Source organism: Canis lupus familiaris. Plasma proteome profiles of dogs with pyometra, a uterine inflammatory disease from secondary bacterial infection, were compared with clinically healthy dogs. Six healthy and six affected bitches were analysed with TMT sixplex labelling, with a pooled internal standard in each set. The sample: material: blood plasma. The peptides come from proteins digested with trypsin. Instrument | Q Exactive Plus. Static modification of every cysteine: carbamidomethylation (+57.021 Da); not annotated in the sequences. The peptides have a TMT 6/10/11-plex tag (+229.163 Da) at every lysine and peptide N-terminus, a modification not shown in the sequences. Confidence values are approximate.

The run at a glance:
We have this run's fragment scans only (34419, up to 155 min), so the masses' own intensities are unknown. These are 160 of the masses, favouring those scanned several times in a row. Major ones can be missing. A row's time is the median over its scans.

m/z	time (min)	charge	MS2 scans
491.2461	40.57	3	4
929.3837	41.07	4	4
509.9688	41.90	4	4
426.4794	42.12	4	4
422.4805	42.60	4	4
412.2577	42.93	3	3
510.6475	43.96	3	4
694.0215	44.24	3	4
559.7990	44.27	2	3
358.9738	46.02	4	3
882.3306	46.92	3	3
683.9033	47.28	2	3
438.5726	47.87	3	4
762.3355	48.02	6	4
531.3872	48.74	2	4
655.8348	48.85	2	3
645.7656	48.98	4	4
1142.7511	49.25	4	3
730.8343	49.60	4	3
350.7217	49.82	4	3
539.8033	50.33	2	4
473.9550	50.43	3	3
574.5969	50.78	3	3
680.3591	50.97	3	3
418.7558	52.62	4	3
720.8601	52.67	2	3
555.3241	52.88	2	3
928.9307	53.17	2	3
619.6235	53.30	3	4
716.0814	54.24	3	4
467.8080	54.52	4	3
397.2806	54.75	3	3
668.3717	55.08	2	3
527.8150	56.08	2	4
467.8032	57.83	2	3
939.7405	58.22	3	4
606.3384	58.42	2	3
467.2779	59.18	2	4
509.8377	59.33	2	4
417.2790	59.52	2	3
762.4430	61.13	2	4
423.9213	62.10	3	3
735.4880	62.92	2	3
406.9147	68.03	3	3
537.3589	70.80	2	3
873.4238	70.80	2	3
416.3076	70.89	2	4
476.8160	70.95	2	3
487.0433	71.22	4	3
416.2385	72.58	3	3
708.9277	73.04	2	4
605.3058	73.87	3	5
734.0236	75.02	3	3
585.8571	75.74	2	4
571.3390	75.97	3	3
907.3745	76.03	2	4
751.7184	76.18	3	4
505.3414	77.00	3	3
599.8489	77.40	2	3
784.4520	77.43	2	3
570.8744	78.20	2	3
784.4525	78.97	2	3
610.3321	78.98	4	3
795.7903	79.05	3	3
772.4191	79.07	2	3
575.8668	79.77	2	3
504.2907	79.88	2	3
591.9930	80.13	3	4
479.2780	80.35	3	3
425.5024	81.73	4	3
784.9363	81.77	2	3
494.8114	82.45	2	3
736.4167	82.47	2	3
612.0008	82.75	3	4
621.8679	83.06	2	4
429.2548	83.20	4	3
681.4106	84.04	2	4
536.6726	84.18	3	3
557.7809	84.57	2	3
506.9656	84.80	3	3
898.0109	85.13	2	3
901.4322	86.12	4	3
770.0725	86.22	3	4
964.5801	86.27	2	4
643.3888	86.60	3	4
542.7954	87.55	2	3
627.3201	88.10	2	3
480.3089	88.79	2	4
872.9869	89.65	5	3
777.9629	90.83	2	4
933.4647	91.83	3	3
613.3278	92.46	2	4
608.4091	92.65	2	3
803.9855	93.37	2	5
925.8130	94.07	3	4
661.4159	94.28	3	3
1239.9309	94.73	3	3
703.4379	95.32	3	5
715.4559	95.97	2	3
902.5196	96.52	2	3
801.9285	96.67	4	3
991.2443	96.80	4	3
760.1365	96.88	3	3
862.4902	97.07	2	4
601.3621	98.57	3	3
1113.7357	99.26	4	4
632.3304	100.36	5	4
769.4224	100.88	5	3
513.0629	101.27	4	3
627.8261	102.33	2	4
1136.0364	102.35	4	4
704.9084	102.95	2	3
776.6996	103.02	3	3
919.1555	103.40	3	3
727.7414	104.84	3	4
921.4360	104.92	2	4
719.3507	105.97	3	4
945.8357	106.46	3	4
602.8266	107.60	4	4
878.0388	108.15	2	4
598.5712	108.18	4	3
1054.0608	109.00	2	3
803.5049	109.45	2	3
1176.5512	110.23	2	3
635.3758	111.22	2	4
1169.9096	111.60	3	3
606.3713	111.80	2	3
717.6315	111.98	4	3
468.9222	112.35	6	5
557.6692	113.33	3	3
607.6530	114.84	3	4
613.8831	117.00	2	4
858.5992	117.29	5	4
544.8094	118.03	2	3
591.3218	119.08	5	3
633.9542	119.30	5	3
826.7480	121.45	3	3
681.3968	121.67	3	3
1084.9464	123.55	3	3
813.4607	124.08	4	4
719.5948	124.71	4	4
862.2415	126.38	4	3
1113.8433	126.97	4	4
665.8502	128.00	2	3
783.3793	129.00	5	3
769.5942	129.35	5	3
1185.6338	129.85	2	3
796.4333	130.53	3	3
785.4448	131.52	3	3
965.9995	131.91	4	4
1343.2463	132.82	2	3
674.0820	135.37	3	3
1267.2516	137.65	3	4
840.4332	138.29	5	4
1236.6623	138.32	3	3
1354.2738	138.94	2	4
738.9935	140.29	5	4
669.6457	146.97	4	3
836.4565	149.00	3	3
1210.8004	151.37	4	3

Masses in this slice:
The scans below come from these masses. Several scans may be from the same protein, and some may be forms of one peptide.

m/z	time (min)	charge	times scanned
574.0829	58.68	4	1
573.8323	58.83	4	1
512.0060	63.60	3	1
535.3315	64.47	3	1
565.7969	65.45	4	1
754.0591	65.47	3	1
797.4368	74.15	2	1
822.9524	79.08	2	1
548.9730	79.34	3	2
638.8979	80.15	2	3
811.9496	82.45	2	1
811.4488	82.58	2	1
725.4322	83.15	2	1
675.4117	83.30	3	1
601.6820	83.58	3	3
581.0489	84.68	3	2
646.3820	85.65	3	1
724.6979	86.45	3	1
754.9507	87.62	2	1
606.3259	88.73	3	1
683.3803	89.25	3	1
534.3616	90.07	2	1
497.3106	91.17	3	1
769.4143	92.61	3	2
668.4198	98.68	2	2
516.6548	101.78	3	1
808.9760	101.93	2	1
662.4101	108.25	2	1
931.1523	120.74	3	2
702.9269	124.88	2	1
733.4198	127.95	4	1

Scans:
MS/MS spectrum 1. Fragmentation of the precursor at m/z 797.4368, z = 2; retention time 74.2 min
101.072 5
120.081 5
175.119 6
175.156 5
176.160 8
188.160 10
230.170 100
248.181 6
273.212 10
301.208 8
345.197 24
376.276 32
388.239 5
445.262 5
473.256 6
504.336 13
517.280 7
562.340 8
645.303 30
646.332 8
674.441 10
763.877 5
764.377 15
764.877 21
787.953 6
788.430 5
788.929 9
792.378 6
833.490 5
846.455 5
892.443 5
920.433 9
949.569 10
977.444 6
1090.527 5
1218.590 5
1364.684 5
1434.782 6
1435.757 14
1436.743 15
Likeliest peptide: DQGDFQGLQK (0.99)
Matched peaks:
101.072 5 imm Q
120.081 5 imm F
175.119 6 none
175.156 5 none
176.160 8 none
188.160 10 none
230.170 100 cleaved tag
248.181 6 none
273.212 10 none
301.208 8 none
345.197 24 b1
376.276 32 y1
388.239 5 none
445.262 5 a2
473.256 6 b2
504.336 13 y2
517.280 7 none
562.340 8 none
645.303 30 b4
646.332 8 none
674.441 10 y4
763.877 5 none
764.377 15 a5
764.877 21 none
787.953 6 none
788.430 5 prec-H2O(2+)
788.929 9 prec-NH3(2+)
792.378 6 b5
833.490 5 none
846.455 5 none
892.443 5 a6
920.433 9 b6
949.569 10 y6
977.444 6 b7
1090.527 5 b8
1218.590 5 b9
1364.684 5 none
1434.782 6 none
1435.757 14 none
1436.743 15 none

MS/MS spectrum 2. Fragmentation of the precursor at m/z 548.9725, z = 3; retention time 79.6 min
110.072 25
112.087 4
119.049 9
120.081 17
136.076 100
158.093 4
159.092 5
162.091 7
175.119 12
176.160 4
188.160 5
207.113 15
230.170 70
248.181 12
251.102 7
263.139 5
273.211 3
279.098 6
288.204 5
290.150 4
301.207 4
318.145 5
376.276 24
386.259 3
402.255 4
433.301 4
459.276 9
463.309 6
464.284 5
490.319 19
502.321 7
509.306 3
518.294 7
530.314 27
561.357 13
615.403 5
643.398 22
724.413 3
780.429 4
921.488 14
Likeliest peptide: ATGALYDYANK (0.99)
Matched peaks:
110.072 25 none
112.087 4 none
119.049 9 none
120.081 17 none
136.076 100 imm Y
158.093 4 none
159.092 5 none
162.091 7 none
175.119 12 none
176.160 4 none
188.160 5 none
207.113 15 none
230.170 70 cleaved tag
248.181 12 none
251.102 7 internal-YD-CO
263.139 5 none
273.211 3 a1
279.098 6 internal-YD
288.204 5 none
290.150 4 none
301.207 4 b1
318.145 5 none
376.276 24 y1
386.259 3 none
402.255 4 b2
433.301 4 none
459.276 9 b3
463.309 6 none
464.284 5 none
490.319 19 y2
502.321 7 a4
509.306 3 none
518.294 7 none
530.314 27 b4
561.357 13 y3
615.403 5 a5
643.398 22 b5
724.413 3 y4
780.429 4 none
921.488 14 b7

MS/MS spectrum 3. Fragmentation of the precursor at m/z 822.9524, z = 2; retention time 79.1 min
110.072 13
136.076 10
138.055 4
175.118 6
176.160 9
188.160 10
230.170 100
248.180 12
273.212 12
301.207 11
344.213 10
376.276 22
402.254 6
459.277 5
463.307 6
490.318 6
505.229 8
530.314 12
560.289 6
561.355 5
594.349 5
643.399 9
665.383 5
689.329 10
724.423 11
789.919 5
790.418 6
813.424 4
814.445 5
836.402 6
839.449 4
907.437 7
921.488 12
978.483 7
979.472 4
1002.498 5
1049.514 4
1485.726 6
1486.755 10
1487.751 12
Same neutral mass as scan 2, in a different charge state. The peaks in common include scan 2's b3, b4, b5, b7, y1, y2, y3 and y4.
Likeliest peptide: ATGALYDYANK (0.99)
Matched peaks:
110.072 13 none
136.076 10 imm Y
138.055 4 none
175.118 6 none
176.160 9 none
188.160 10 none
230.170 100 cleaved tag
248.180 12 none
273.212 12 a1
301.207 11 b1
344.213 10 none
376.276 22 y1
402.254 6 b2
459.277 5 b3
463.307 6 none
490.318 6 y2
505.229 8 none
530.314 12 b4
560.289 6 none
561.355 5 y3
594.349 5 none
643.399 9 b5
665.383 5 none
689.329 10 none
724.423 11 y4
789.919 5 none
790.418 6 none
813.424 4 none
814.445 5 prec-NH3(2+)
836.402 6 none
839.449 4 y5
907.437 7 none
921.488 12 b7
978.483 7 none
979.472 4 none
1002.498 5 y6
1049.514 4 none
1485.726 6 none
1486.755 10 none
1487.751 12 none
Probable second peptide in the scan: NSEEFAAAMSK (2+), giving y2 463.307, b3 560.289, y3 594.349, y4 665.383, b4 689.329, b5 836.402, b6 907.437, b8 1049.514

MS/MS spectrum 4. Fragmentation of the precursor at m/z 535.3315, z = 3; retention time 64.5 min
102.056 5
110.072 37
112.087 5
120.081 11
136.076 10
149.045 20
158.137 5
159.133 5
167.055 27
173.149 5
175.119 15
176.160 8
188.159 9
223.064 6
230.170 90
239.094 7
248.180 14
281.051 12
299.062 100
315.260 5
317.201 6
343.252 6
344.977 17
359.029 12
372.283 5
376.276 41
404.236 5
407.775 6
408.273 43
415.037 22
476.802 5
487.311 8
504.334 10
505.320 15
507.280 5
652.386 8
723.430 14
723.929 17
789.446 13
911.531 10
Likeliest peptide: IKDHFEK (0.99)
Matched peaks:
102.056 5 imm E
110.072 37 imm H
112.087 5 none
120.081 11 imm F
136.076 10 none
149.045 20 none
158.137 5 none
159.133 5 none
167.055 27 none
173.149 5 none
175.119 15 none
176.160 8 none
188.159 9 none
223.064 6 none
230.170 90 cleaved tag
239.094 7 none
248.180 14 none
281.051 12 none
299.062 100 none
315.260 5 a1
317.201 6 none
343.252 6 b1
344.977 17 none
359.029 12 none
372.283 5 none
376.276 41 y1
404.236 5 none
407.775 6 none
408.273 43 b3(2+)
415.037 22 none
476.802 5 b4(2+)
487.311 8 y2-H2O
504.334 10 none
505.320 15 y2
507.280 5 none
652.386 8 y3
723.430 14 none
723.929 17 none
789.446 13 y4
911.531 10 none

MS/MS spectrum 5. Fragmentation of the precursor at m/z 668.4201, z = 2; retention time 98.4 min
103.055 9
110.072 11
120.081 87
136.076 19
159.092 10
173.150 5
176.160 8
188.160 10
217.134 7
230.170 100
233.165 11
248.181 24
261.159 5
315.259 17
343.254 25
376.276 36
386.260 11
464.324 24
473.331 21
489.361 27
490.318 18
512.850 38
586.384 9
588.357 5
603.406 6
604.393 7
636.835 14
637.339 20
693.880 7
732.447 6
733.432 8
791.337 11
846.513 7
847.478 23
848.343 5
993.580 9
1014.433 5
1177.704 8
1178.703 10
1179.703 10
Likeliest peptide: LFIEDIK (0.99)
Matched peaks:
103.055 9 none
110.072 11 none
120.081 87 imm F
136.076 19 none
159.092 10 none
173.150 5 none
176.160 8 none
188.160 10 none
217.134 7 none
230.170 100 cleaved tag
233.165 11 internal-FI-CO
248.181 24 none
261.159 5 internal-FI
315.259 17 a1
343.254 25 b1
376.276 36 y1
386.260 11 none
464.324 24 none
473.331 21 none
489.361 27 y2
490.318 18 b2
512.850 38 none
586.384 9 y3-H2O
588.357 5 none
603.406 6 b3
604.393 7 y3
636.835 14 none
637.339 20 none
693.880 7 none
732.447 6 b4
733.432 8 y4
791.337 11 none
846.513 7 y5
847.478 23 b5
848.343 5 none
993.580 9 y6
1014.433 5 none
1177.704 8 none
1178.703 10 none
1179.703 10 none

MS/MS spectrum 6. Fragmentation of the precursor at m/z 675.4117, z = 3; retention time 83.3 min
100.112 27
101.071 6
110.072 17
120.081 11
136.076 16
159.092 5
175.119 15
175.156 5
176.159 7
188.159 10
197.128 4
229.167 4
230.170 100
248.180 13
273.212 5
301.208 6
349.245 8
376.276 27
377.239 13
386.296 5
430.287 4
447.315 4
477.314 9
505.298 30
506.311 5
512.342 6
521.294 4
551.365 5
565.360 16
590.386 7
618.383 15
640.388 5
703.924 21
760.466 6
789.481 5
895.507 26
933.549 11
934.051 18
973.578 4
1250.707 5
Likeliest peptide: FQLPGKPGTYTK (0.99)
Matched peaks:
100.112 27 none
101.071 6 imm Q
110.072 17 none
120.081 11 imm F
136.076 16 imm Y
159.092 5 none
175.119 15 none
175.156 5 none
176.159 7 none
188.159 10 none
197.128 4 none
229.167 4 none
230.170 100 cleaved tag
248.180 13 none
273.212 5 none
301.208 6 none
349.245 8 a1
376.276 27 y1
377.239 13 b1
386.296 5 none
430.287 4 none
447.315 4 none
477.314 9 none
505.298 30 b2
506.311 5 none
512.342 6 internal-PGK
521.294 4 none
551.365 5 none
565.360 16 b6(2+)
590.386 7 a3
618.383 15 b3
640.388 5 y3
703.924 21 y9(2+)
760.466 6 y10(2+)
789.481 5 none
895.507 26 y6
933.549 11 none
934.051 18 none
973.578 4 none
1250.707 5 none

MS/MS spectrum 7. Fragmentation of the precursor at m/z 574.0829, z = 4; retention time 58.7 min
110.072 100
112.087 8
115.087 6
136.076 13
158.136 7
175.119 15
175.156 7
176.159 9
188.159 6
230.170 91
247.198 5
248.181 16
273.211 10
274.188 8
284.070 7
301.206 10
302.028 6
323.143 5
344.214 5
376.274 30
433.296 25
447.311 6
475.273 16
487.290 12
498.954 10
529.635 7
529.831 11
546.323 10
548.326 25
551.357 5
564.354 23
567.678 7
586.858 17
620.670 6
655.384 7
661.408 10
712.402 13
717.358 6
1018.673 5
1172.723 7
Likeliest peptide: KAEITGNHNAHLN[+0.9840]GK selected as M+1 (0.90)
Matched peaks:
110.072 100 imm H
112.087 8 none
115.087 6 none
136.076 13 none
158.136 7 none
175.119 15 none
175.156 7 none
176.159 9 none
188.159 6 none
230.170 91 cleaved tag
247.198 5 none
248.181 16 none
273.211 10 none
274.188 8 none
284.070 7 none
301.206 10 none
302.028 6 none
323.143 5 internal-HNA
344.214 5 none
376.274 30 y1
433.296 25 y2
447.311 6 none
475.273 16 b9(3+)
487.290 12 none
498.954 10 b10(3+)
529.635 7 none
529.831 11 b6(2+)
546.323 10 none
548.326 25 y3
551.357 5 none
564.354 23 none
567.678 7 none
586.858 17 b7(2+)
620.670 6 b13(3+)
655.384 7 b8(2+)
661.408 10 y4
712.402 13 b9(2+)
717.358 6 none
1018.673 5 none
1172.723 7 b7

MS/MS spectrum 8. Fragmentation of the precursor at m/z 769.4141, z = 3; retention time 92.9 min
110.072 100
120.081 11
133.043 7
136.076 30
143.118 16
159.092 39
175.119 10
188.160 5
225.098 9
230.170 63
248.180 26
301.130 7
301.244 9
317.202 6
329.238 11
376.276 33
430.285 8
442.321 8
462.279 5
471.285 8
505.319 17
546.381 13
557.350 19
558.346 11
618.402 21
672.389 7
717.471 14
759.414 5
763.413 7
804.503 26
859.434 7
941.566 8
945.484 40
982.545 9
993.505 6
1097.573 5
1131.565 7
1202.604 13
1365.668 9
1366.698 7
Likeliest peptide: SLQNSADWAYHSVLEK (0.99)
Matched peaks:
110.072 100 imm H
120.081 11 none
133.043 7 none
136.076 30 imm Y
143.118 16 none
159.092 39 imm W
175.119 10 none
188.160 5 none
225.098 9 internal-HS
230.170 63 cleaved tag
248.180 26 none
301.130 7 internal-YH
301.244 9 none
317.202 6 b1
329.238 11 none
376.276 33 y1
430.285 8 b2
442.321 8 none
462.279 5 y6-H2O(2+)
471.285 8 y6(2+)
505.319 17 y2
546.381 13 none
557.350 19 none
558.346 11 b3
618.402 21 y3
672.389 7 b4
717.471 14 y4
759.414 5 b5
763.413 7 prec-H2O(3+)
804.503 26 y5
859.434 7 none
941.566 8 y6
945.484 40 b7
982.545 9 none
993.505 6 none
1097.573 5 none
1131.565 7 b8
1202.604 13 b9
1365.668 9 b10
1366.698 7 none

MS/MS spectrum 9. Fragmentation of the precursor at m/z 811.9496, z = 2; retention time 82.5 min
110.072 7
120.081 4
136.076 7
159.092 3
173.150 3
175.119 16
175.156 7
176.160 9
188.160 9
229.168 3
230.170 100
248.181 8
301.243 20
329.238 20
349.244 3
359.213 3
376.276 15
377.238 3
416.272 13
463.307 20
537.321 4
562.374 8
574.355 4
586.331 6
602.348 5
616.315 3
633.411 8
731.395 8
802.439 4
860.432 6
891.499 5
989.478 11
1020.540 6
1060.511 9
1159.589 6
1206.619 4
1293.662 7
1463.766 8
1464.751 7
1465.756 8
Likeliest peptide: VSWEEEAVSK selected as M+1 (0.99)
Matched peaks:
110.072 7 none
120.081 4 none
136.076 7 none
159.092 3 imm W
173.150 3 none
175.119 16 none
175.156 7 none
176.160 9 none
188.160 9 none
229.168 3 none
230.170 100 cleaved tag
248.181 8 none
301.243 20 a1
329.238 20 b1
349.244 3 none
359.213 3 none
376.276 15 y1
377.238 3 none
416.272 13 b2
463.307 20 y2
537.321 4 none
562.374 8 y3
574.355 4 a3
586.331 6 none
602.348 5 b3
616.315 3 none
633.411 8 y4
731.395 8 b4
802.439 4 prec-H2O(2+)
860.432 6 b5
891.499 5 y6
989.478 11 b6
1020.540 6 y7
1060.511 9 b7
1159.589 6 b8
1206.619 4 y8
1293.662 7 y9
1463.766 8 none
1464.751 7 none
1465.756 8 none

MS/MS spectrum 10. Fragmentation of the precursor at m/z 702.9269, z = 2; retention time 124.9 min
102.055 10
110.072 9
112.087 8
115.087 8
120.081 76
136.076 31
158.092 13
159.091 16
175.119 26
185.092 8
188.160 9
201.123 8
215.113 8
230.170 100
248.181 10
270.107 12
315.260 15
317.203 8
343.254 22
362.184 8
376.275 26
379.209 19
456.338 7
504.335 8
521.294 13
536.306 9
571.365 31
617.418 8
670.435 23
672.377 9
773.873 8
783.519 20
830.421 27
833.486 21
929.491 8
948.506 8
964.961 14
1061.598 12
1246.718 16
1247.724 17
Likeliest peptide: LIDVILEFGR selected as M+1 (0.99)
Matched peaks:
102.055 10 imm E
110.072 9 none
112.087 8 imm R-NH3
115.087 8 none
120.081 76 imm F
136.076 31 none
158.092 13 y1-NH3
159.091 16 none
175.119 26 y1
185.092 8 none
188.160 9 none
201.123 8 none
215.113 8 y2-NH3
230.170 100 cleaved tag
248.181 10 none
270.107 12 none
315.260 15 a1
317.203 8 none
343.254 22 b1
362.184 8 y3-NH3
376.275 26 none
379.209 19 y3
456.338 7 b2
504.335 8 none
521.294 13 none
536.306 9 none
571.365 31 b3
617.418 8 none
670.435 23 b4
672.377 9 none
773.873 8 none
783.519 20 b5
830.421 27 none
833.486 21 y7
929.491 8 none
948.506 8 y8
964.961 14 none
1061.598 12 y9
1246.718 16 none
1247.724 17 none

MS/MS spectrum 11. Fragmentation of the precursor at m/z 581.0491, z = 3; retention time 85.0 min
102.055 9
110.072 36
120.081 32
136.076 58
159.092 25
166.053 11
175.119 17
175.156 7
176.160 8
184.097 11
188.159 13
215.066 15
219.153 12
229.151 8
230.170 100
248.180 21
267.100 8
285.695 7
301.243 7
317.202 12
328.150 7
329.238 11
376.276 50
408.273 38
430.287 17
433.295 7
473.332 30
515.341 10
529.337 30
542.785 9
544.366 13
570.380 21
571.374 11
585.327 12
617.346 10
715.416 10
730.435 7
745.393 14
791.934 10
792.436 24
Likeliest peptide: LKDIEIPPK selected as M+1 (0.98)
Matched peaks:
102.055 9 imm E
110.072 36 none
120.081 32 none
136.076 58 none
159.092 25 none
166.053 11 none
175.119 17 none
175.156 7 none
176.160 8 none
184.097 11 none
188.159 13 none
215.066 15 none
219.153 12 none
229.151 8 none
230.170 100 cleaved tag
248.180 21 none
267.100 8 none
285.695 7 y3(2+)
301.243 7 none
317.202 12 none
328.150 7 none
329.238 11 none
376.276 50 y1
408.273 38 b3(2+)
430.287 17 none
433.295 7 none
473.332 30 y2
515.341 10 none
529.337 30 b5(2+)
542.785 9 none
544.366 13 none
570.380 21 y3
571.374 11 none
585.327 12 none
617.346 10 none
715.416 10 internal-KDIE
730.435 7 none
745.393 14 none
791.934 10 none
792.436 24 none

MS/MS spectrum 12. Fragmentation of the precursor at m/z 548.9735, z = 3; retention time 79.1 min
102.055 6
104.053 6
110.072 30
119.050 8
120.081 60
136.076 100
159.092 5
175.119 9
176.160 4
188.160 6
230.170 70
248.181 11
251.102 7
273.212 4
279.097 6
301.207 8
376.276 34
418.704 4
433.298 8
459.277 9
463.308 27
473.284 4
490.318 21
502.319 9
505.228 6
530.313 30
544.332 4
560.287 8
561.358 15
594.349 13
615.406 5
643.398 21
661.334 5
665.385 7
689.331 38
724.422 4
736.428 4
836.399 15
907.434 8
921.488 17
The same precursor as scan 2. Recurring here: that scan's b3, b4, b5, b7, y1, y2, y3 and y4.
Likeliest peptide: ATGALYDYANK (0.99)
Matched peaks:
102.055 6 none
104.053 6 none
110.072 30 none
119.050 8 none
120.081 60 none
136.076 100 imm Y
159.092 5 none
175.119 9 none
176.160 4 none
188.160 6 none
230.170 70 cleaved tag
248.181 11 none
251.102 7 internal-YD-CO
273.212 4 a1
279.097 6 internal-YD
301.207 8 b1
376.276 34 y1
418.704 4 none
433.298 8 none
459.277 9 b3
463.308 27 none
473.284 4 none
490.318 21 y2
502.319 9 a4
505.228 6 none
530.313 30 b4
544.332 4 y3-NH3
560.287 8 none
561.358 15 y3
594.349 13 none
615.406 5 a5
643.398 21 b5
661.334 5 none
665.385 7 none
689.331 38 none
724.422 4 y4
736.428 4 none
836.399 15 none
907.434 8 none
921.488 17 b7
Probable second peptide in the scan: NSEEFAAAMSK (3+), giving y2 463.308, b3 560.287, y3 594.349, y4 665.385, b4 689.331, y5 736.428, b5 836.399, b6 907.434

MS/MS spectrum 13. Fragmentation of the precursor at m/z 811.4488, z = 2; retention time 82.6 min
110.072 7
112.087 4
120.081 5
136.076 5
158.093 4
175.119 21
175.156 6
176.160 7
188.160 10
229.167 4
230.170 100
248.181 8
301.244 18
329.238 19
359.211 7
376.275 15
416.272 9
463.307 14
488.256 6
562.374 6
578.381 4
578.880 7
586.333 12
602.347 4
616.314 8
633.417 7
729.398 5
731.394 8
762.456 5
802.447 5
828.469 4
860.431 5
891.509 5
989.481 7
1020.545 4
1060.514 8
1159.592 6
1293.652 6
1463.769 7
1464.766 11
Likeliest peptide: VSWEEEAVSK (0.99)
Matched peaks:
110.072 7 none
112.087 4 none
120.081 5 none
136.076 5 none
158.093 4 none
175.119 21 none
175.156 6 none
176.160 7 none
188.160 10 none
229.167 4 none
230.170 100 cleaved tag
248.181 8 none
301.244 18 a1
329.238 19 b1
359.211 7 none
376.275 15 y1
416.272 9 b2
463.307 14 y2
488.256 6 none
562.374 6 y3
578.381 4 none
578.880 7 none
586.333 12 none
602.347 4 b3
616.314 8 none
633.417 7 y4
729.398 5 none
731.394 8 b4
762.456 5 y5
802.447 5 prec-H2O(2+)
828.469 4 none
860.431 5 b5
891.509 5 y6
989.481 7 b6
1020.545 4 y7
1060.514 8 b7
1159.592 6 b8
1293.652 6 y9
1463.769 7 none
1464.766 11 none

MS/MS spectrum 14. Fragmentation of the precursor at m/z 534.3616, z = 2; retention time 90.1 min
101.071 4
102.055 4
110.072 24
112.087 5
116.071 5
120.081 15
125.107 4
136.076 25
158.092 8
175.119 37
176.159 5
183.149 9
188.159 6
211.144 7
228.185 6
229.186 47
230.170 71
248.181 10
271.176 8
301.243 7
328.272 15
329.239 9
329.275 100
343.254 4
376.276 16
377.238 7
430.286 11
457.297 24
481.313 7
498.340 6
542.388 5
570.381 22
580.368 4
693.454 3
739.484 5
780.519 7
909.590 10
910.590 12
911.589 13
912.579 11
Likeliest peptide: VQIPILR (0.98)
Matched peaks:
101.071 4 imm Q
102.055 4 none
110.072 24 none
112.087 5 imm R-NH3
116.071 5 none
120.081 15 none
125.107 4 none
136.076 25 none
158.092 8 y1-NH3
175.119 37 y1
176.159 5 none
183.149 9 none
188.159 6 none
211.144 7 none
228.185 6 none
229.186 47 none
230.170 71 cleaved tag
248.181 10 none
271.176 8 y2-NH3
301.243 7 a1
328.272 15 none
329.239 9 b1
329.275 100 none
343.254 4 none
376.276 16 none
377.238 7 none
430.286 11 none
457.297 24 b2
481.313 7 y4-NH3
498.340 6 y4
542.388 5 a3
570.381 22 b3
580.368 4 none
693.454 3 none
739.484 5 y6
780.519 7 b5
909.590 10 none
910.590 12 none
911.589 13 none
912.579 11 none

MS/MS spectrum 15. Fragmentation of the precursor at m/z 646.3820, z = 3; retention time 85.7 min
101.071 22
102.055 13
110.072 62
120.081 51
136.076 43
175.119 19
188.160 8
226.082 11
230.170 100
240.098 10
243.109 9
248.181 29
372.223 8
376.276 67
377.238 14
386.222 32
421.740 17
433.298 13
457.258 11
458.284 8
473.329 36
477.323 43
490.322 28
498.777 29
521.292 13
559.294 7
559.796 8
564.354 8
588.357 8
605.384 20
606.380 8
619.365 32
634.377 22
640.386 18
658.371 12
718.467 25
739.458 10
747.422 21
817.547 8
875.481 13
Likeliest peptide: QYLHAATALVYTK (0.99)
Matched peaks:
101.071 22 imm Q
102.055 13 none
110.072 62 imm H
120.081 51 none
136.076 43 imm Y
175.119 19 none
188.160 8 none
226.082 11 none
230.170 100 cleaved tag
240.098 10 none
243.109 9 none
248.181 29 none
372.223 8 none
376.276 67 y1
377.238 14 none
386.222 32 b4(2+)
421.740 17 b5(2+)
433.298 13 none
457.258 11 b6(2+)
458.284 8 none
473.329 36 none
477.323 43 y2
490.322 28 none
498.777 29 b7-H2O(2+)
521.292 13 b2
559.294 7 none
559.796 8 none
564.354 8 none
588.357 8 none
605.384 20 none
606.380 8 a3
619.365 32 none
634.377 22 b3
640.386 18 y3
658.371 12 none
718.467 25 none
739.458 10 y4
747.422 21 none
817.547 8 none
875.481 13 none

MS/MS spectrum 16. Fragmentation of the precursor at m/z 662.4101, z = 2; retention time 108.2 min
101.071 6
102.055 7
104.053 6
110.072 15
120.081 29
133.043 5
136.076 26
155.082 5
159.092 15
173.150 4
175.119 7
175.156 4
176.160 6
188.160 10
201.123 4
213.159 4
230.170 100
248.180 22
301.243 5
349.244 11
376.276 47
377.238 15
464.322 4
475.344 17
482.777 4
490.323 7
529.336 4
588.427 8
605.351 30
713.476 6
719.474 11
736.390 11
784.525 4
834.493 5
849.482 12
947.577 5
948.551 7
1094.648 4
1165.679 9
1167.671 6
Likeliest peptide: FLDMLVK (0.99)
Matched peaks:
101.071 6 none
102.055 7 none
104.053 6 imm M
110.072 15 none
120.081 29 imm F
133.043 5 none
136.076 26 none
155.082 5 none
159.092 15 none
173.150 4 none
175.119 7 none
175.156 4 none
176.160 6 none
188.160 10 none
201.123 4 none
213.159 4 internal-LV
230.170 100 cleaved tag
248.180 22 none
301.243 5 none
349.244 11 a1
376.276 47 y1
377.238 15 b1
464.322 4 none
475.344 17 y2
482.777 4 none
490.323 7 b2
529.336 4 none
588.427 8 y3
605.351 30 b3
713.476 6 none
719.474 11 y4
736.390 11 b4
784.525 4 none
834.493 5 y5
849.482 12 b5
947.577 5 y6
948.551 7 b6
1094.648 4 none
1165.679 9 none
1167.671 6 none

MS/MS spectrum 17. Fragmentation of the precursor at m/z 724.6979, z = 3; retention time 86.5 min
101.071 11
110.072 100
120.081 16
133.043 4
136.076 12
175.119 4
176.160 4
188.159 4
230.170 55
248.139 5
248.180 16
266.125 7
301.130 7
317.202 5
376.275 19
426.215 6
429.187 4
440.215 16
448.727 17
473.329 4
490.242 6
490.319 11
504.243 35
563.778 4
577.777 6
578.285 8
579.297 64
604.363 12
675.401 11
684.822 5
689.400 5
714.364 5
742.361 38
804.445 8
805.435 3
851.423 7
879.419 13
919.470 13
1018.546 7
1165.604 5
Likeliest peptide: SFDYHQFVDEANNK (0.99)
Matched peaks:
101.071 11 imm Q
110.072 100 imm H
120.081 16 imm F
133.043 4 none
136.076 12 imm Y
175.119 4 none
176.160 4 none
188.159 4 none
230.170 55 cleaved tag
248.139 5 none
248.180 16 none
266.125 7 internal-HQ
301.130 7 internal-YH
317.202 5 b1
376.275 19 y1
426.215 6 none
429.187 4 internal-YHQ
440.215 16 b5(2+)
448.727 17 none
473.329 4 none
490.242 6 none
490.319 11 y2
504.243 35 b6(2+)
563.778 4 none
577.777 6 b7(2+)
578.285 8 none
579.297 64 b3
604.363 12 y3
675.401 11 y4
684.822 5 b9(2+)
689.400 5 none
714.364 5 a4
742.361 38 b4
804.445 8 y5
805.435 3 none
851.423 7 a5
879.419 13 b5
919.470 13 y6
1018.546 7 y7
1165.604 5 y8

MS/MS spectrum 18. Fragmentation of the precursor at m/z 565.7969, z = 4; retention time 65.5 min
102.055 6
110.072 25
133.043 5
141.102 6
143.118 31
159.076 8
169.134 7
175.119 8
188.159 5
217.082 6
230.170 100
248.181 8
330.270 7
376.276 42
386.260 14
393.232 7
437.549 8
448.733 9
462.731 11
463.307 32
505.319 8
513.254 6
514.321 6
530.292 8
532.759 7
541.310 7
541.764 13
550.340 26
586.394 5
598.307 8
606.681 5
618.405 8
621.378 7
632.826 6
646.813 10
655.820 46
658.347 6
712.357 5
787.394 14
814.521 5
Likeliest peptide: YHQEHTGLDLTDASSK (0.99)
Matched peaks:
102.055 6 imm E
110.072 25 imm H
133.043 5 none
141.102 6 none
143.118 31 none
159.076 8 internal-TG
169.134 7 none
175.119 8 none
188.159 5 none
217.082 6 internal-TD
230.170 100 cleaved tag
248.181 8 none
330.270 7 none
376.276 42 y1
386.260 14 none
393.232 7 b1
437.549 8 b9(3+)
448.733 9 none
462.731 11 b5(2+)
463.307 32 y2
505.319 8 none
513.254 6 b6(2+)
514.321 6 none
530.292 8 b2
532.759 7 b7-H2O(2+)
541.310 7 none
541.764 13 b7(2+)
550.340 26 y3
586.394 5 none
598.307 8 b8(2+)
606.681 5 none
618.405 8 none
621.378 7 y4
632.826 6 none
646.813 10 b9-H2O(2+)
655.820 46 b9(2+)
658.347 6 b3
712.357 5 b10(2+)
787.394 14 b4
814.521 5 none

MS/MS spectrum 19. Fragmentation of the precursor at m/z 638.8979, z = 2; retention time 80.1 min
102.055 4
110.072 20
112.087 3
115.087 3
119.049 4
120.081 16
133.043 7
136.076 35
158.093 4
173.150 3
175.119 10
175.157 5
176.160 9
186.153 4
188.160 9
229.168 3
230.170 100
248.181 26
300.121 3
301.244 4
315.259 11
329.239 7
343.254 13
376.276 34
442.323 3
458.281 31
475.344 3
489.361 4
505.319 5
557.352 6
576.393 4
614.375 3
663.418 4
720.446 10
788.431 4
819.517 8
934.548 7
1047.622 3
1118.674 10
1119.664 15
Likeliest peptide: LDVGSSLK (0.99)
Matched peaks:
102.055 4 none
110.072 20 none
112.087 3 none
115.087 3 none
119.049 4 none
120.081 16 none
133.043 7 none
136.076 35 none
158.093 4 none
173.150 3 none
175.119 10 none
175.157 5 none
176.160 9 none
186.153 4 none
188.160 9 none
229.168 3 none
230.170 100 cleaved tag
248.181 26 none
300.121 3 none
301.244 4 none
315.259 11 a1
329.239 7 none
343.254 13 b1
376.276 34 y1
442.323 3 none
458.281 31 b2
475.344 3 none
489.361 4 y2
505.319 5 none
557.352 6 b3
576.393 4 y3
614.375 3 b4
663.418 4 y4
720.446 10 y5
788.431 4 b6
819.517 8 y6
934.548 7 y7
1047.622 3 none
1118.674 10 none
1119.664 15 none

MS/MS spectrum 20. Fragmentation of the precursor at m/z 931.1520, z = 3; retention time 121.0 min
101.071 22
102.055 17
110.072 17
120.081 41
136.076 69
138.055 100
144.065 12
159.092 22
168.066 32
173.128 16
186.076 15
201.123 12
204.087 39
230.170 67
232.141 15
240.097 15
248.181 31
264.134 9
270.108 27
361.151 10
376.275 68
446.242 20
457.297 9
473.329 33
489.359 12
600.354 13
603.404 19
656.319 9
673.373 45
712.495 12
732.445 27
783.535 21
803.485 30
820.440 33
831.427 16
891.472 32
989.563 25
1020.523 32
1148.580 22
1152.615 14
Likeliest peptide: NLTDFAEQYSIQYWAENLK (0.99)
Matched peaks:
101.071 22 imm Q
102.055 17 imm E
110.072 17 none
120.081 41 imm F
136.076 69 imm Y
138.055 100 none
144.065 12 none
159.092 22 imm W
168.066 32 none
173.128 16 internal-SI-CO
186.076 15 none
201.123 12 internal-SI
204.087 39 none
230.170 67 cleaved tag
232.141 15 none
240.097 15 none
248.181 31 none
264.134 9 none
270.108 27 none
361.151 10 none
376.275 68 y1
446.242 20 none
457.297 9 b2
473.329 33 none
489.359 12 y2
600.354 13 none
603.404 19 y3
656.319 9 none
673.373 45 b4
712.495 12 none
732.445 27 y4
783.535 21 none
803.485 30 y5
820.440 33 b5
831.427 16 none
891.472 32 b6
989.563 25 y6
1020.523 32 b7
1148.580 22 b8
1152.615 14 y7

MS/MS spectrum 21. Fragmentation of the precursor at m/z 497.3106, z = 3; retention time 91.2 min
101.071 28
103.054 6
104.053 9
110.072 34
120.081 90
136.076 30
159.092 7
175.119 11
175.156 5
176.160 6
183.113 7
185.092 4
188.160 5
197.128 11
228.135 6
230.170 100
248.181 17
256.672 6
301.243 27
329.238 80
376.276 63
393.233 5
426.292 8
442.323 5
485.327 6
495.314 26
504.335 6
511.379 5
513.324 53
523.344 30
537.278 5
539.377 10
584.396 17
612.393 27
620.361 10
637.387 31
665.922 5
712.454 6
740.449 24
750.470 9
Likeliest peptide: VPSVQINFK (0.99)
Matched peaks:
101.071 28 imm Q
103.054 6 none
104.053 9 none
110.072 34 none
120.081 90 imm F
136.076 30 none
159.092 7 none
175.119 11 none
175.156 5 none
176.160 6 none
183.113 7 none
185.092 4 internal-PS
188.160 5 none
197.128 11 none
228.135 6 internal-VQ
230.170 100 cleaved tag
248.181 17 none
256.672 6 none
301.243 27 a1
329.238 80 b1
376.276 63 y1
393.233 5 none
426.292 8 b2
442.323 5 none
485.327 6 a3
495.314 26 b3-H2O
504.335 6 none
511.379 5 none
513.324 53 b3
523.344 30 y2
537.278 5 none
539.377 10 none
584.396 17 a4
612.393 27 b4
620.361 10 y3-NH3
637.387 31 y3
665.922 5 none
712.454 6 a5
740.449 24 b5
750.470 9 y4

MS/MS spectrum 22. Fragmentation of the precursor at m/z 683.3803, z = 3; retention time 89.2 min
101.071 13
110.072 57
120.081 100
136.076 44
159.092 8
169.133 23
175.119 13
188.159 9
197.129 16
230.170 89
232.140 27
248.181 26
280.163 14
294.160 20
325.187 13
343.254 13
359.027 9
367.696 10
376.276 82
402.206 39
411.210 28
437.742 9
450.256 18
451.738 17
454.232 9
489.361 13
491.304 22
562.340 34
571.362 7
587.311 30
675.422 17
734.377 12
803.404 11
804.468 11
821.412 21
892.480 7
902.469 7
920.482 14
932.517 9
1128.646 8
Likeliest peptide: GYHFSVPVQELADK (0.99)
Matched peaks:
101.071 13 imm Q
110.072 57 imm H
120.081 100 imm F
136.076 44 imm Y
159.092 8 none
169.133 23 internal-VP-CO
175.119 13 none
188.159 9 none
197.129 16 internal-VP
230.170 89 cleaved tag
232.140 27 none
248.181 26 none
280.163 14 none
294.160 20 b3(2+)
325.187 13 internal-PVQ
343.254 13 none
359.027 9 none
367.696 10 b4(2+)
376.276 82 y1
402.206 39 b5-H2O(2+)
411.210 28 b5(2+)
437.742 9 none
450.256 18 b2
451.738 17 b6-H2O(2+)
454.232 9 internal-PVQE
489.361 13 none
491.304 22 y2
562.340 34 y3
571.362 7 none
587.311 30 b3
675.422 17 y4
734.377 12 b4
803.404 11 b5-H2O
804.468 11 y5
821.412 21 b5
892.480 7 none
902.469 7 b6-H2O
920.482 14 b6
932.517 9 y6
1128.646 8 y8

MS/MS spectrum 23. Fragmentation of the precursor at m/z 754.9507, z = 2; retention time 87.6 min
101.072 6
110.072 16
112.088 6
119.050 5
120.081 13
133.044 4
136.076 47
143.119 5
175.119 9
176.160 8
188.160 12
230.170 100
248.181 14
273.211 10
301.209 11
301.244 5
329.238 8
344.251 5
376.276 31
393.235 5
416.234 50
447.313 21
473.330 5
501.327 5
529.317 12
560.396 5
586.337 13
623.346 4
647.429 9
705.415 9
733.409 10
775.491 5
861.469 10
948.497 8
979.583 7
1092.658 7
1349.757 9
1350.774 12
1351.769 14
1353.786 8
Likeliest peptide: ADLGFQSIAK selected as M+1 (0.99)
Matched peaks:
101.072 6 imm Q
110.072 16 none
112.088 6 none
119.050 5 none
120.081 13 imm F
133.044 4 none
136.076 47 none
143.119 5 none
175.119 9 none
176.160 8 none
188.160 12 none
230.170 100 cleaved tag
248.181 14 none
273.211 10 a1
301.209 11 b1
301.244 5 none
329.238 8 none
344.251 5 none
376.276 31 y1
393.235 5 none
416.234 50 b2
447.313 21 y2
473.330 5 none
501.327 5 a3
529.317 12 b3
560.396 5 y3
586.337 13 b4
623.346 4 none
647.429 9 y4
705.415 9 a5
733.409 10 b5
775.491 5 y5
861.469 10 b6
948.497 8 b7
979.583 7 y7
1092.658 7 y8
1349.757 9 none
1350.774 12 none
1351.769 14 none
1353.786 8 none

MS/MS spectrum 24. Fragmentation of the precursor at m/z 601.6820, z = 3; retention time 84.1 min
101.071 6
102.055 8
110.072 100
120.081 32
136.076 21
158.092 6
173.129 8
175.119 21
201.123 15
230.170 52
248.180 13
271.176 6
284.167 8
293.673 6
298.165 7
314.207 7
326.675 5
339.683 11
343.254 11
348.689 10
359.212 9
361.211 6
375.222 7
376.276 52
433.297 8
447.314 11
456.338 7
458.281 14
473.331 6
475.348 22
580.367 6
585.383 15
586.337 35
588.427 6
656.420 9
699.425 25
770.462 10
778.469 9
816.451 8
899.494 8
Likeliest peptide: MPHTVEVPTFGK selected as M+2 (0.90)
Matched peaks:
101.071 6 none
102.055 8 imm E
110.072 100 imm H
120.081 32 imm F
136.076 21 none
158.092 6 none
173.129 8 none
175.119 21 none
201.123 15 none
230.170 52 cleaved tag
248.180 13 none
271.176 6 none
284.167 8 none
293.673 6 none
298.165 7 b3(2+)
314.207 7 none
326.675 5 none
339.683 11 b4-H2O(2+)
343.254 11 none
348.689 10 b4(2+)
359.212 9 none
361.211 6 b1
375.222 7 none
376.276 52 y1
433.297 8 y2
447.314 11 none
456.338 7 none
458.281 14 none
473.331 6 none
475.348 22 none
580.367 6 y3
585.383 15 none
586.337 35 none
588.427 6 none
656.420 9 none
699.425 25 none
770.462 10 none
778.469 9 y5
816.451 8 none
899.494 8 none

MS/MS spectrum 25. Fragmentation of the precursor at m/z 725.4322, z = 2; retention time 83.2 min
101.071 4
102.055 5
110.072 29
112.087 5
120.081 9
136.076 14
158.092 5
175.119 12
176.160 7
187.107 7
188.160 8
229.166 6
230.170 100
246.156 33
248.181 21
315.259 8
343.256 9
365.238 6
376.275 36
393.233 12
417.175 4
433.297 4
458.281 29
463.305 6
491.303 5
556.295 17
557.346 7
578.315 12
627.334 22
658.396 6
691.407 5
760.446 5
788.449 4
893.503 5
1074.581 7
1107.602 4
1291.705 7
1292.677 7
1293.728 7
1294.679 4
Likeliest peptide: LDVTTSIDK (0.99)
Matched peaks:
101.071 4 none
102.055 5 none
110.072 29 none
112.087 5 none
120.081 9 none
136.076 14 none
158.092 5 none
175.119 12 none
176.160 7 none
187.107 7 none
188.160 8 none
229.166 6 none
230.170 100 cleaved tag
246.156 33 none
248.181 21 none
315.259 8 a1
343.256 9 b1
365.238 6 none
376.275 36 y1
393.233 12 none
417.175 4 none
433.297 4 none
458.281 29 b2
463.305 6 none
491.303 5 y2
556.295 17 none
557.346 7 b3
578.315 12 none
627.334 22 none
658.396 6 b4
691.407 5 y4
760.446 5 none
788.449 4 none
893.503 5 y6
1074.581 7 b8
1107.602 4 y8
1291.705 7 none
1292.677 7 none
1293.728 7 none
1294.679 4 none

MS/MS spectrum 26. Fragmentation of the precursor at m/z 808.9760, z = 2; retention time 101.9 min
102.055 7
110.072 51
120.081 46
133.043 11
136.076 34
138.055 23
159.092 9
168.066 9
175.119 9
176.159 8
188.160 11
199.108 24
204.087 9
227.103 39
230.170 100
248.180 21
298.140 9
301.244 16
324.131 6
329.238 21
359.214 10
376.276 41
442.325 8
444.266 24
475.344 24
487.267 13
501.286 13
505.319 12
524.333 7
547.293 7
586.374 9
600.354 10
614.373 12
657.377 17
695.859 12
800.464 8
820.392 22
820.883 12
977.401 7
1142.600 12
Likeliest peptide: VDGIWNLDVK (0.99)
Matched peaks:
102.055 7 none
110.072 51 none
120.081 46 none
133.043 11 none
136.076 34 none
138.055 23 none
159.092 9 imm W
168.066 9 none
175.119 9 none
176.159 8 none
188.160 11 none
199.108 24 none
204.087 9 none
227.103 39 none
230.170 100 cleaved tag
248.180 21 none
298.140 9 none
301.244 16 a1
324.131 6 none
329.238 21 b1
359.214 10 none
376.276 41 y1
442.325 8 none
444.266 24 b2
475.344 24 y2
487.267 13 none
501.286 13 b3
505.319 12 none
524.333 7 none
547.293 7 none
586.374 9 a4
600.354 10 none
614.373 12 b4
657.377 17 none
695.859 12 none
800.464 8 none
820.392 22 none
820.883 12 none
977.401 7 none
1142.600 12 b8

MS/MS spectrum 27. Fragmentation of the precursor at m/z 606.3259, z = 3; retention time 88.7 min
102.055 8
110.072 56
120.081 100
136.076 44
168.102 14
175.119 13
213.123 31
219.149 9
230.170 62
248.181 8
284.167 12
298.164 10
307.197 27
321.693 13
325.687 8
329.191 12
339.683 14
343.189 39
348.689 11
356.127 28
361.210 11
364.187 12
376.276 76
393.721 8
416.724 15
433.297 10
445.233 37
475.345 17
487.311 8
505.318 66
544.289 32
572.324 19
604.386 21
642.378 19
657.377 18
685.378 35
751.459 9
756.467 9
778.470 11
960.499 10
Likeliest peptide: AQDLYQEMLLAHR (0.90)
Matched peaks:
102.055 8 imm E
110.072 56 imm H
120.081 100 none
136.076 44 imm Y
168.102 14 none
175.119 13 y1
213.123 31 none
219.149 9 none
230.170 62 cleaved tag
248.181 8 none
284.167 12 none
298.164 10 none
307.197 27 none
321.693 13 none
325.687 8 none
329.191 12 none
339.683 14 none
343.189 39 none
348.689 11 none
356.127 28 none
361.210 11 none
364.187 12 none
376.276 76 none
393.721 8 none
416.724 15 none
433.297 10 none
445.233 37 none
475.345 17 none
487.311 8 none
505.318 66 none
544.289 32 b3
572.324 19 none
604.386 21 none
642.378 19 none
657.377 18 b4
685.378 35 none
751.459 9 none
756.467 9 none
778.470 11 none
960.499 10 none

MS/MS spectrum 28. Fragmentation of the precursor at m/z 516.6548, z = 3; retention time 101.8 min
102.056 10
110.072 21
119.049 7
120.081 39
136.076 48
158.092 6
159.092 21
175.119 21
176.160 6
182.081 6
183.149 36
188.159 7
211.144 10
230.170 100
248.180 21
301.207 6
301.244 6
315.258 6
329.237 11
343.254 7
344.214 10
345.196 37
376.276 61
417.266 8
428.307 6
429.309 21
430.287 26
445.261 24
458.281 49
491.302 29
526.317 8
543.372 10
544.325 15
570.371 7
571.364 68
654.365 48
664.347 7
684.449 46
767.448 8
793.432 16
Likeliest peptide: DIILPIYDK (0.99)
Matched peaks:
102.056 10 none
110.072 21 none
119.049 7 none
120.081 39 none
136.076 48 imm Y
158.092 6 none
159.092 21 none
175.119 21 none
176.160 6 none
182.081 6 none
183.149 36 internal-LP-CO
188.159 7 none
211.144 10 internal-LP
230.170 100 cleaved tag
248.180 21 none
301.207 6 none
301.244 6 none
315.258 6 none
329.237 11 none
343.254 7 none
344.214 10 none
345.196 37 b1
376.276 61 y1
417.266 8 none
428.307 6 none
429.309 21 none
430.287 26 a2
445.261 24 none
458.281 49 b2
491.302 29 y2
526.317 8 none
543.372 10 a3
544.325 15 none
570.371 7 none
571.364 68 b3
654.365 48 y3
664.347 7 none
684.449 46 b4
767.448 8 y4
793.432 16 none

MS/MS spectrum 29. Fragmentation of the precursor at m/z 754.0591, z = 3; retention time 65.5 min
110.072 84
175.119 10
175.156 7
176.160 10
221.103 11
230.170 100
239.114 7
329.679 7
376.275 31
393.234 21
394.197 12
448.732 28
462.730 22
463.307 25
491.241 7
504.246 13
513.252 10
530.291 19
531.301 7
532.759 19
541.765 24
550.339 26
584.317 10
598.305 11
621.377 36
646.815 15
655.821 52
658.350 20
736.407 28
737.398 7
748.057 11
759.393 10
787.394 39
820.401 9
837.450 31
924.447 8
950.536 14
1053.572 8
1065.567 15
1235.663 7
The same neutral mass as scan 18, in a different charge state and at about the same time. Recurring here: that scan's b6(2+), b7(2+), b8(2+), b9(2+), y1, y2, y3 and y4.
Likeliest peptide: YHQEHTGLDLTDASSK (0.99)
Matched peaks:
110.072 84 imm H
175.119 10 none
175.156 7 none
176.160 10 none
221.103 11 internal-HT-H2O
230.170 100 cleaved tag
239.114 7 internal-HT
329.679 7 b3(2+)
376.275 31 y1
393.234 21 b1
394.197 12 b4(2+)
448.732 28 none
462.730 22 b5(2+)
463.307 25 y2
491.241 7 none
504.246 13 b6-H2O(2+)
513.252 10 b6(2+)
530.291 19 b2
531.301 7 none
532.759 19 b7-H2O(2+)
541.765 24 b7(2+)
550.339 26 y3
584.317 10 none
598.305 11 b8(2+)
621.377 36 y4
646.815 15 b9-H2O(2+)
655.821 52 b9(2+)
658.350 20 b3
736.407 28 y5
737.398 7 y12(2+)
748.057 11 prec-H2O(3+)
759.393 10 a4
787.394 39 b4
820.401 9 b12(2+)
837.450 31 y6
924.447 8 b5
950.536 14 y7
1053.572 8 none
1065.567 15 y8
1235.663 7 y10

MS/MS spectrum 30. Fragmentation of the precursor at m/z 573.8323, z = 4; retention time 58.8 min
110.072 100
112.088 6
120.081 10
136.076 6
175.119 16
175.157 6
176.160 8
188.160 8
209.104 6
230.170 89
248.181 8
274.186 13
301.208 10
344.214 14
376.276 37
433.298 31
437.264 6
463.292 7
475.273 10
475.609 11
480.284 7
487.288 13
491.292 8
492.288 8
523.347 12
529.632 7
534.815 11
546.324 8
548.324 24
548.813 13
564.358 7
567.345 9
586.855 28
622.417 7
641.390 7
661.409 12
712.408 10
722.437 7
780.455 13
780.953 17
Likeliest peptide: not identified

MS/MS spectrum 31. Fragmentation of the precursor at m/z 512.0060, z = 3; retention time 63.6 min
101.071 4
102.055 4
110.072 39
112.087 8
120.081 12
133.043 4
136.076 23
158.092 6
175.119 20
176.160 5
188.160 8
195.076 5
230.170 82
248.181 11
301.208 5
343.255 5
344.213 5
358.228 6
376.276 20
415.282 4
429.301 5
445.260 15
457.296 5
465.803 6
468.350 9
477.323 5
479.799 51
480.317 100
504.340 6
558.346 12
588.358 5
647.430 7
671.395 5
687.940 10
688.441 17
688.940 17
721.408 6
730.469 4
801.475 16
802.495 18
Likeliest peptide: LKETVQK selected as M+1 (0.75)
Matched peaks:
101.071 4 imm Q
102.055 4 imm E
110.072 39 none
112.087 8 none
120.081 12 none
133.043 4 none
136.076 23 none
158.092 6 none
175.119 20 none
176.160 5 none
188.160 8 none
195.076 5 none
230.170 82 cleaved tag
248.181 11 none
301.208 5 none
343.255 5 b1
344.213 5 y4-NH3(2+)
358.228 6 none
376.276 20 y1
415.282 4 b3(2+)
429.301 5 none
445.260 15 none
457.296 5 b4-NH3(2+)
465.803 6 b4(2+)
468.350 9 none
477.323 5 none
479.799 51 none
480.317 100 none
504.340 6 y2
558.346 12 none
588.358 5 none
647.430 7 none
671.395 5 none
687.940 10 none
688.441 17 none
688.940 17 none
721.408 6 none
730.469 4 none
801.475 16 none
802.495 18 none

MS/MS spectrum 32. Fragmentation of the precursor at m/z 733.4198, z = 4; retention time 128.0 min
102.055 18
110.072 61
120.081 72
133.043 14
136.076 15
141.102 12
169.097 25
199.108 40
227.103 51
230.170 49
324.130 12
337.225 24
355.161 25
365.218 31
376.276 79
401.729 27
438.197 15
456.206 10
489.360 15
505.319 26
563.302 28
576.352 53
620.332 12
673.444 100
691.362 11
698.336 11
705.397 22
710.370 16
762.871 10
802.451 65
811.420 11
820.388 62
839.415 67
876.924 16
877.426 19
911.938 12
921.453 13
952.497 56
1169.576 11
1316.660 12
Likeliest peptide: FADFELPAITIPEQTIEIPSIK (0.90)
Matched peaks:
102.055 18 imm E
110.072 61 none
120.081 72 imm F
133.043 14 none
136.076 15 none
141.102 12 none
169.097 25 none
199.108 40 none
227.103 51 none
230.170 49 cleaved tag
324.130 12 none
337.225 24 y4(2+)
355.161 25 internal-PEQ
365.218 31 none
376.276 79 y1
401.729 27 none
438.197 15 none
456.206 10 internal-PEQT
489.360 15 y2
505.319 26 none
563.302 28 b3
576.352 53 none
620.332 12 none
673.444 100 y4
691.362 11 none
698.336 11 internal-PEQTIE
705.397 22 none
710.370 16 b4
762.871 10 none
802.451 65 none
811.420 11 a5
820.388 62 none
839.415 67 b5
876.924 16 none
877.426 19 none
911.938 12 none
921.453 13 none
952.497 56 b6
1169.576 11 none
1316.660 12 none

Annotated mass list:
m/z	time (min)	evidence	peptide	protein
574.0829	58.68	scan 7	KAEITGNHNAHLN[+0.9840]GK selected as M+1	APOB
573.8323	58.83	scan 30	not assigned	-
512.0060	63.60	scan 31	LKETVQK selected as M+1 (uncertain)	APOB, if the peptide is right
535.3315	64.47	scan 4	IKDHFEK	APOB
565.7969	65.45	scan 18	YHQEHTGLDLTDASSK	APOB
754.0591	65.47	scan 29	YHQEHTGLDLTDASSK	APOB
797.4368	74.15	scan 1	DQGDFQGLQK	APOB
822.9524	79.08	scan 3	ATGALYDYANK	APOB
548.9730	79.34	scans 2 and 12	ATGALYDYANK	APOB
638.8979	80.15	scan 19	LDVGSSLK	APOB
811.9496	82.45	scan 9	VSWEEEAVSK selected as M+1	APOB
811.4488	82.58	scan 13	VSWEEEAVSK	APOB
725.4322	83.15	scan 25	LDVTTSIDK	APOB
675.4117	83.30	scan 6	FQLPGKPGTYTK	APOB
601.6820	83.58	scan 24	MPHTVEVPTFGK selected as M+2	APOB
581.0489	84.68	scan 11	LKDIEIPPK selected as M+1	APOB
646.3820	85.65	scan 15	QYLHAATALVYTK	APOB
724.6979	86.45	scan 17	SFDYHQFVDEANNK	APOB
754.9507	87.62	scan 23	ADLGFQSIAK selected as M+1	APOB
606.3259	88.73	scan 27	AQDLYQEMLLAHR	APOB
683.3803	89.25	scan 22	GYHFSVPVQELADK	APOB
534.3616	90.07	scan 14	VQIPILR	APOB
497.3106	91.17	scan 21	VPSVQINFK	APOB
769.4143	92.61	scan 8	SLQNSADWAYHSVLEK	APOB
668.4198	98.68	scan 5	LFIEDIK	APOB
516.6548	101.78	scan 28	DIILPIYDK	APOB
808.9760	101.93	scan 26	VDGIWNLDVK	APOB
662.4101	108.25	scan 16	FLDMLVK	APOB
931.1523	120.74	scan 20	NLTDFAEQYSIQYWAENLK	APOB
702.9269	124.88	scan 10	LIDVILEFGR selected as M+1	APOB
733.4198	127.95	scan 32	FADFELPAITIPEQTIEIPSIK	APOB

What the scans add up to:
- Scans 1, 2, 3, 4, 5, 6, 7, 8, 9, 10, 11, 12, 13, 14, 15, 16, 17, 18, 19, 20, 21, 22, 23, 24, 25, 26, 27, 28, 29 and 32: 26 peptides of Apolipoprotein B (APOB, A0A8I3S4D1). These scans cover residues 2381-2387, 2414-2420, 2424-2437, 2463-2469, 2555-2573, 2621-2629, 2631-2639, 2741-2752, 3009-3023, 3301-3307, 3408-3417, 3529-3536, 3544-3552, 3560-3568, 3570-3582, 3586-3599, 3717-3738, 3926-3935, 3947-3973, 3977-3992, 3996-4005, 4018-4040, 4073-4084 and 4143-4152 of its 4446 residues. Scan 31 may belong here too.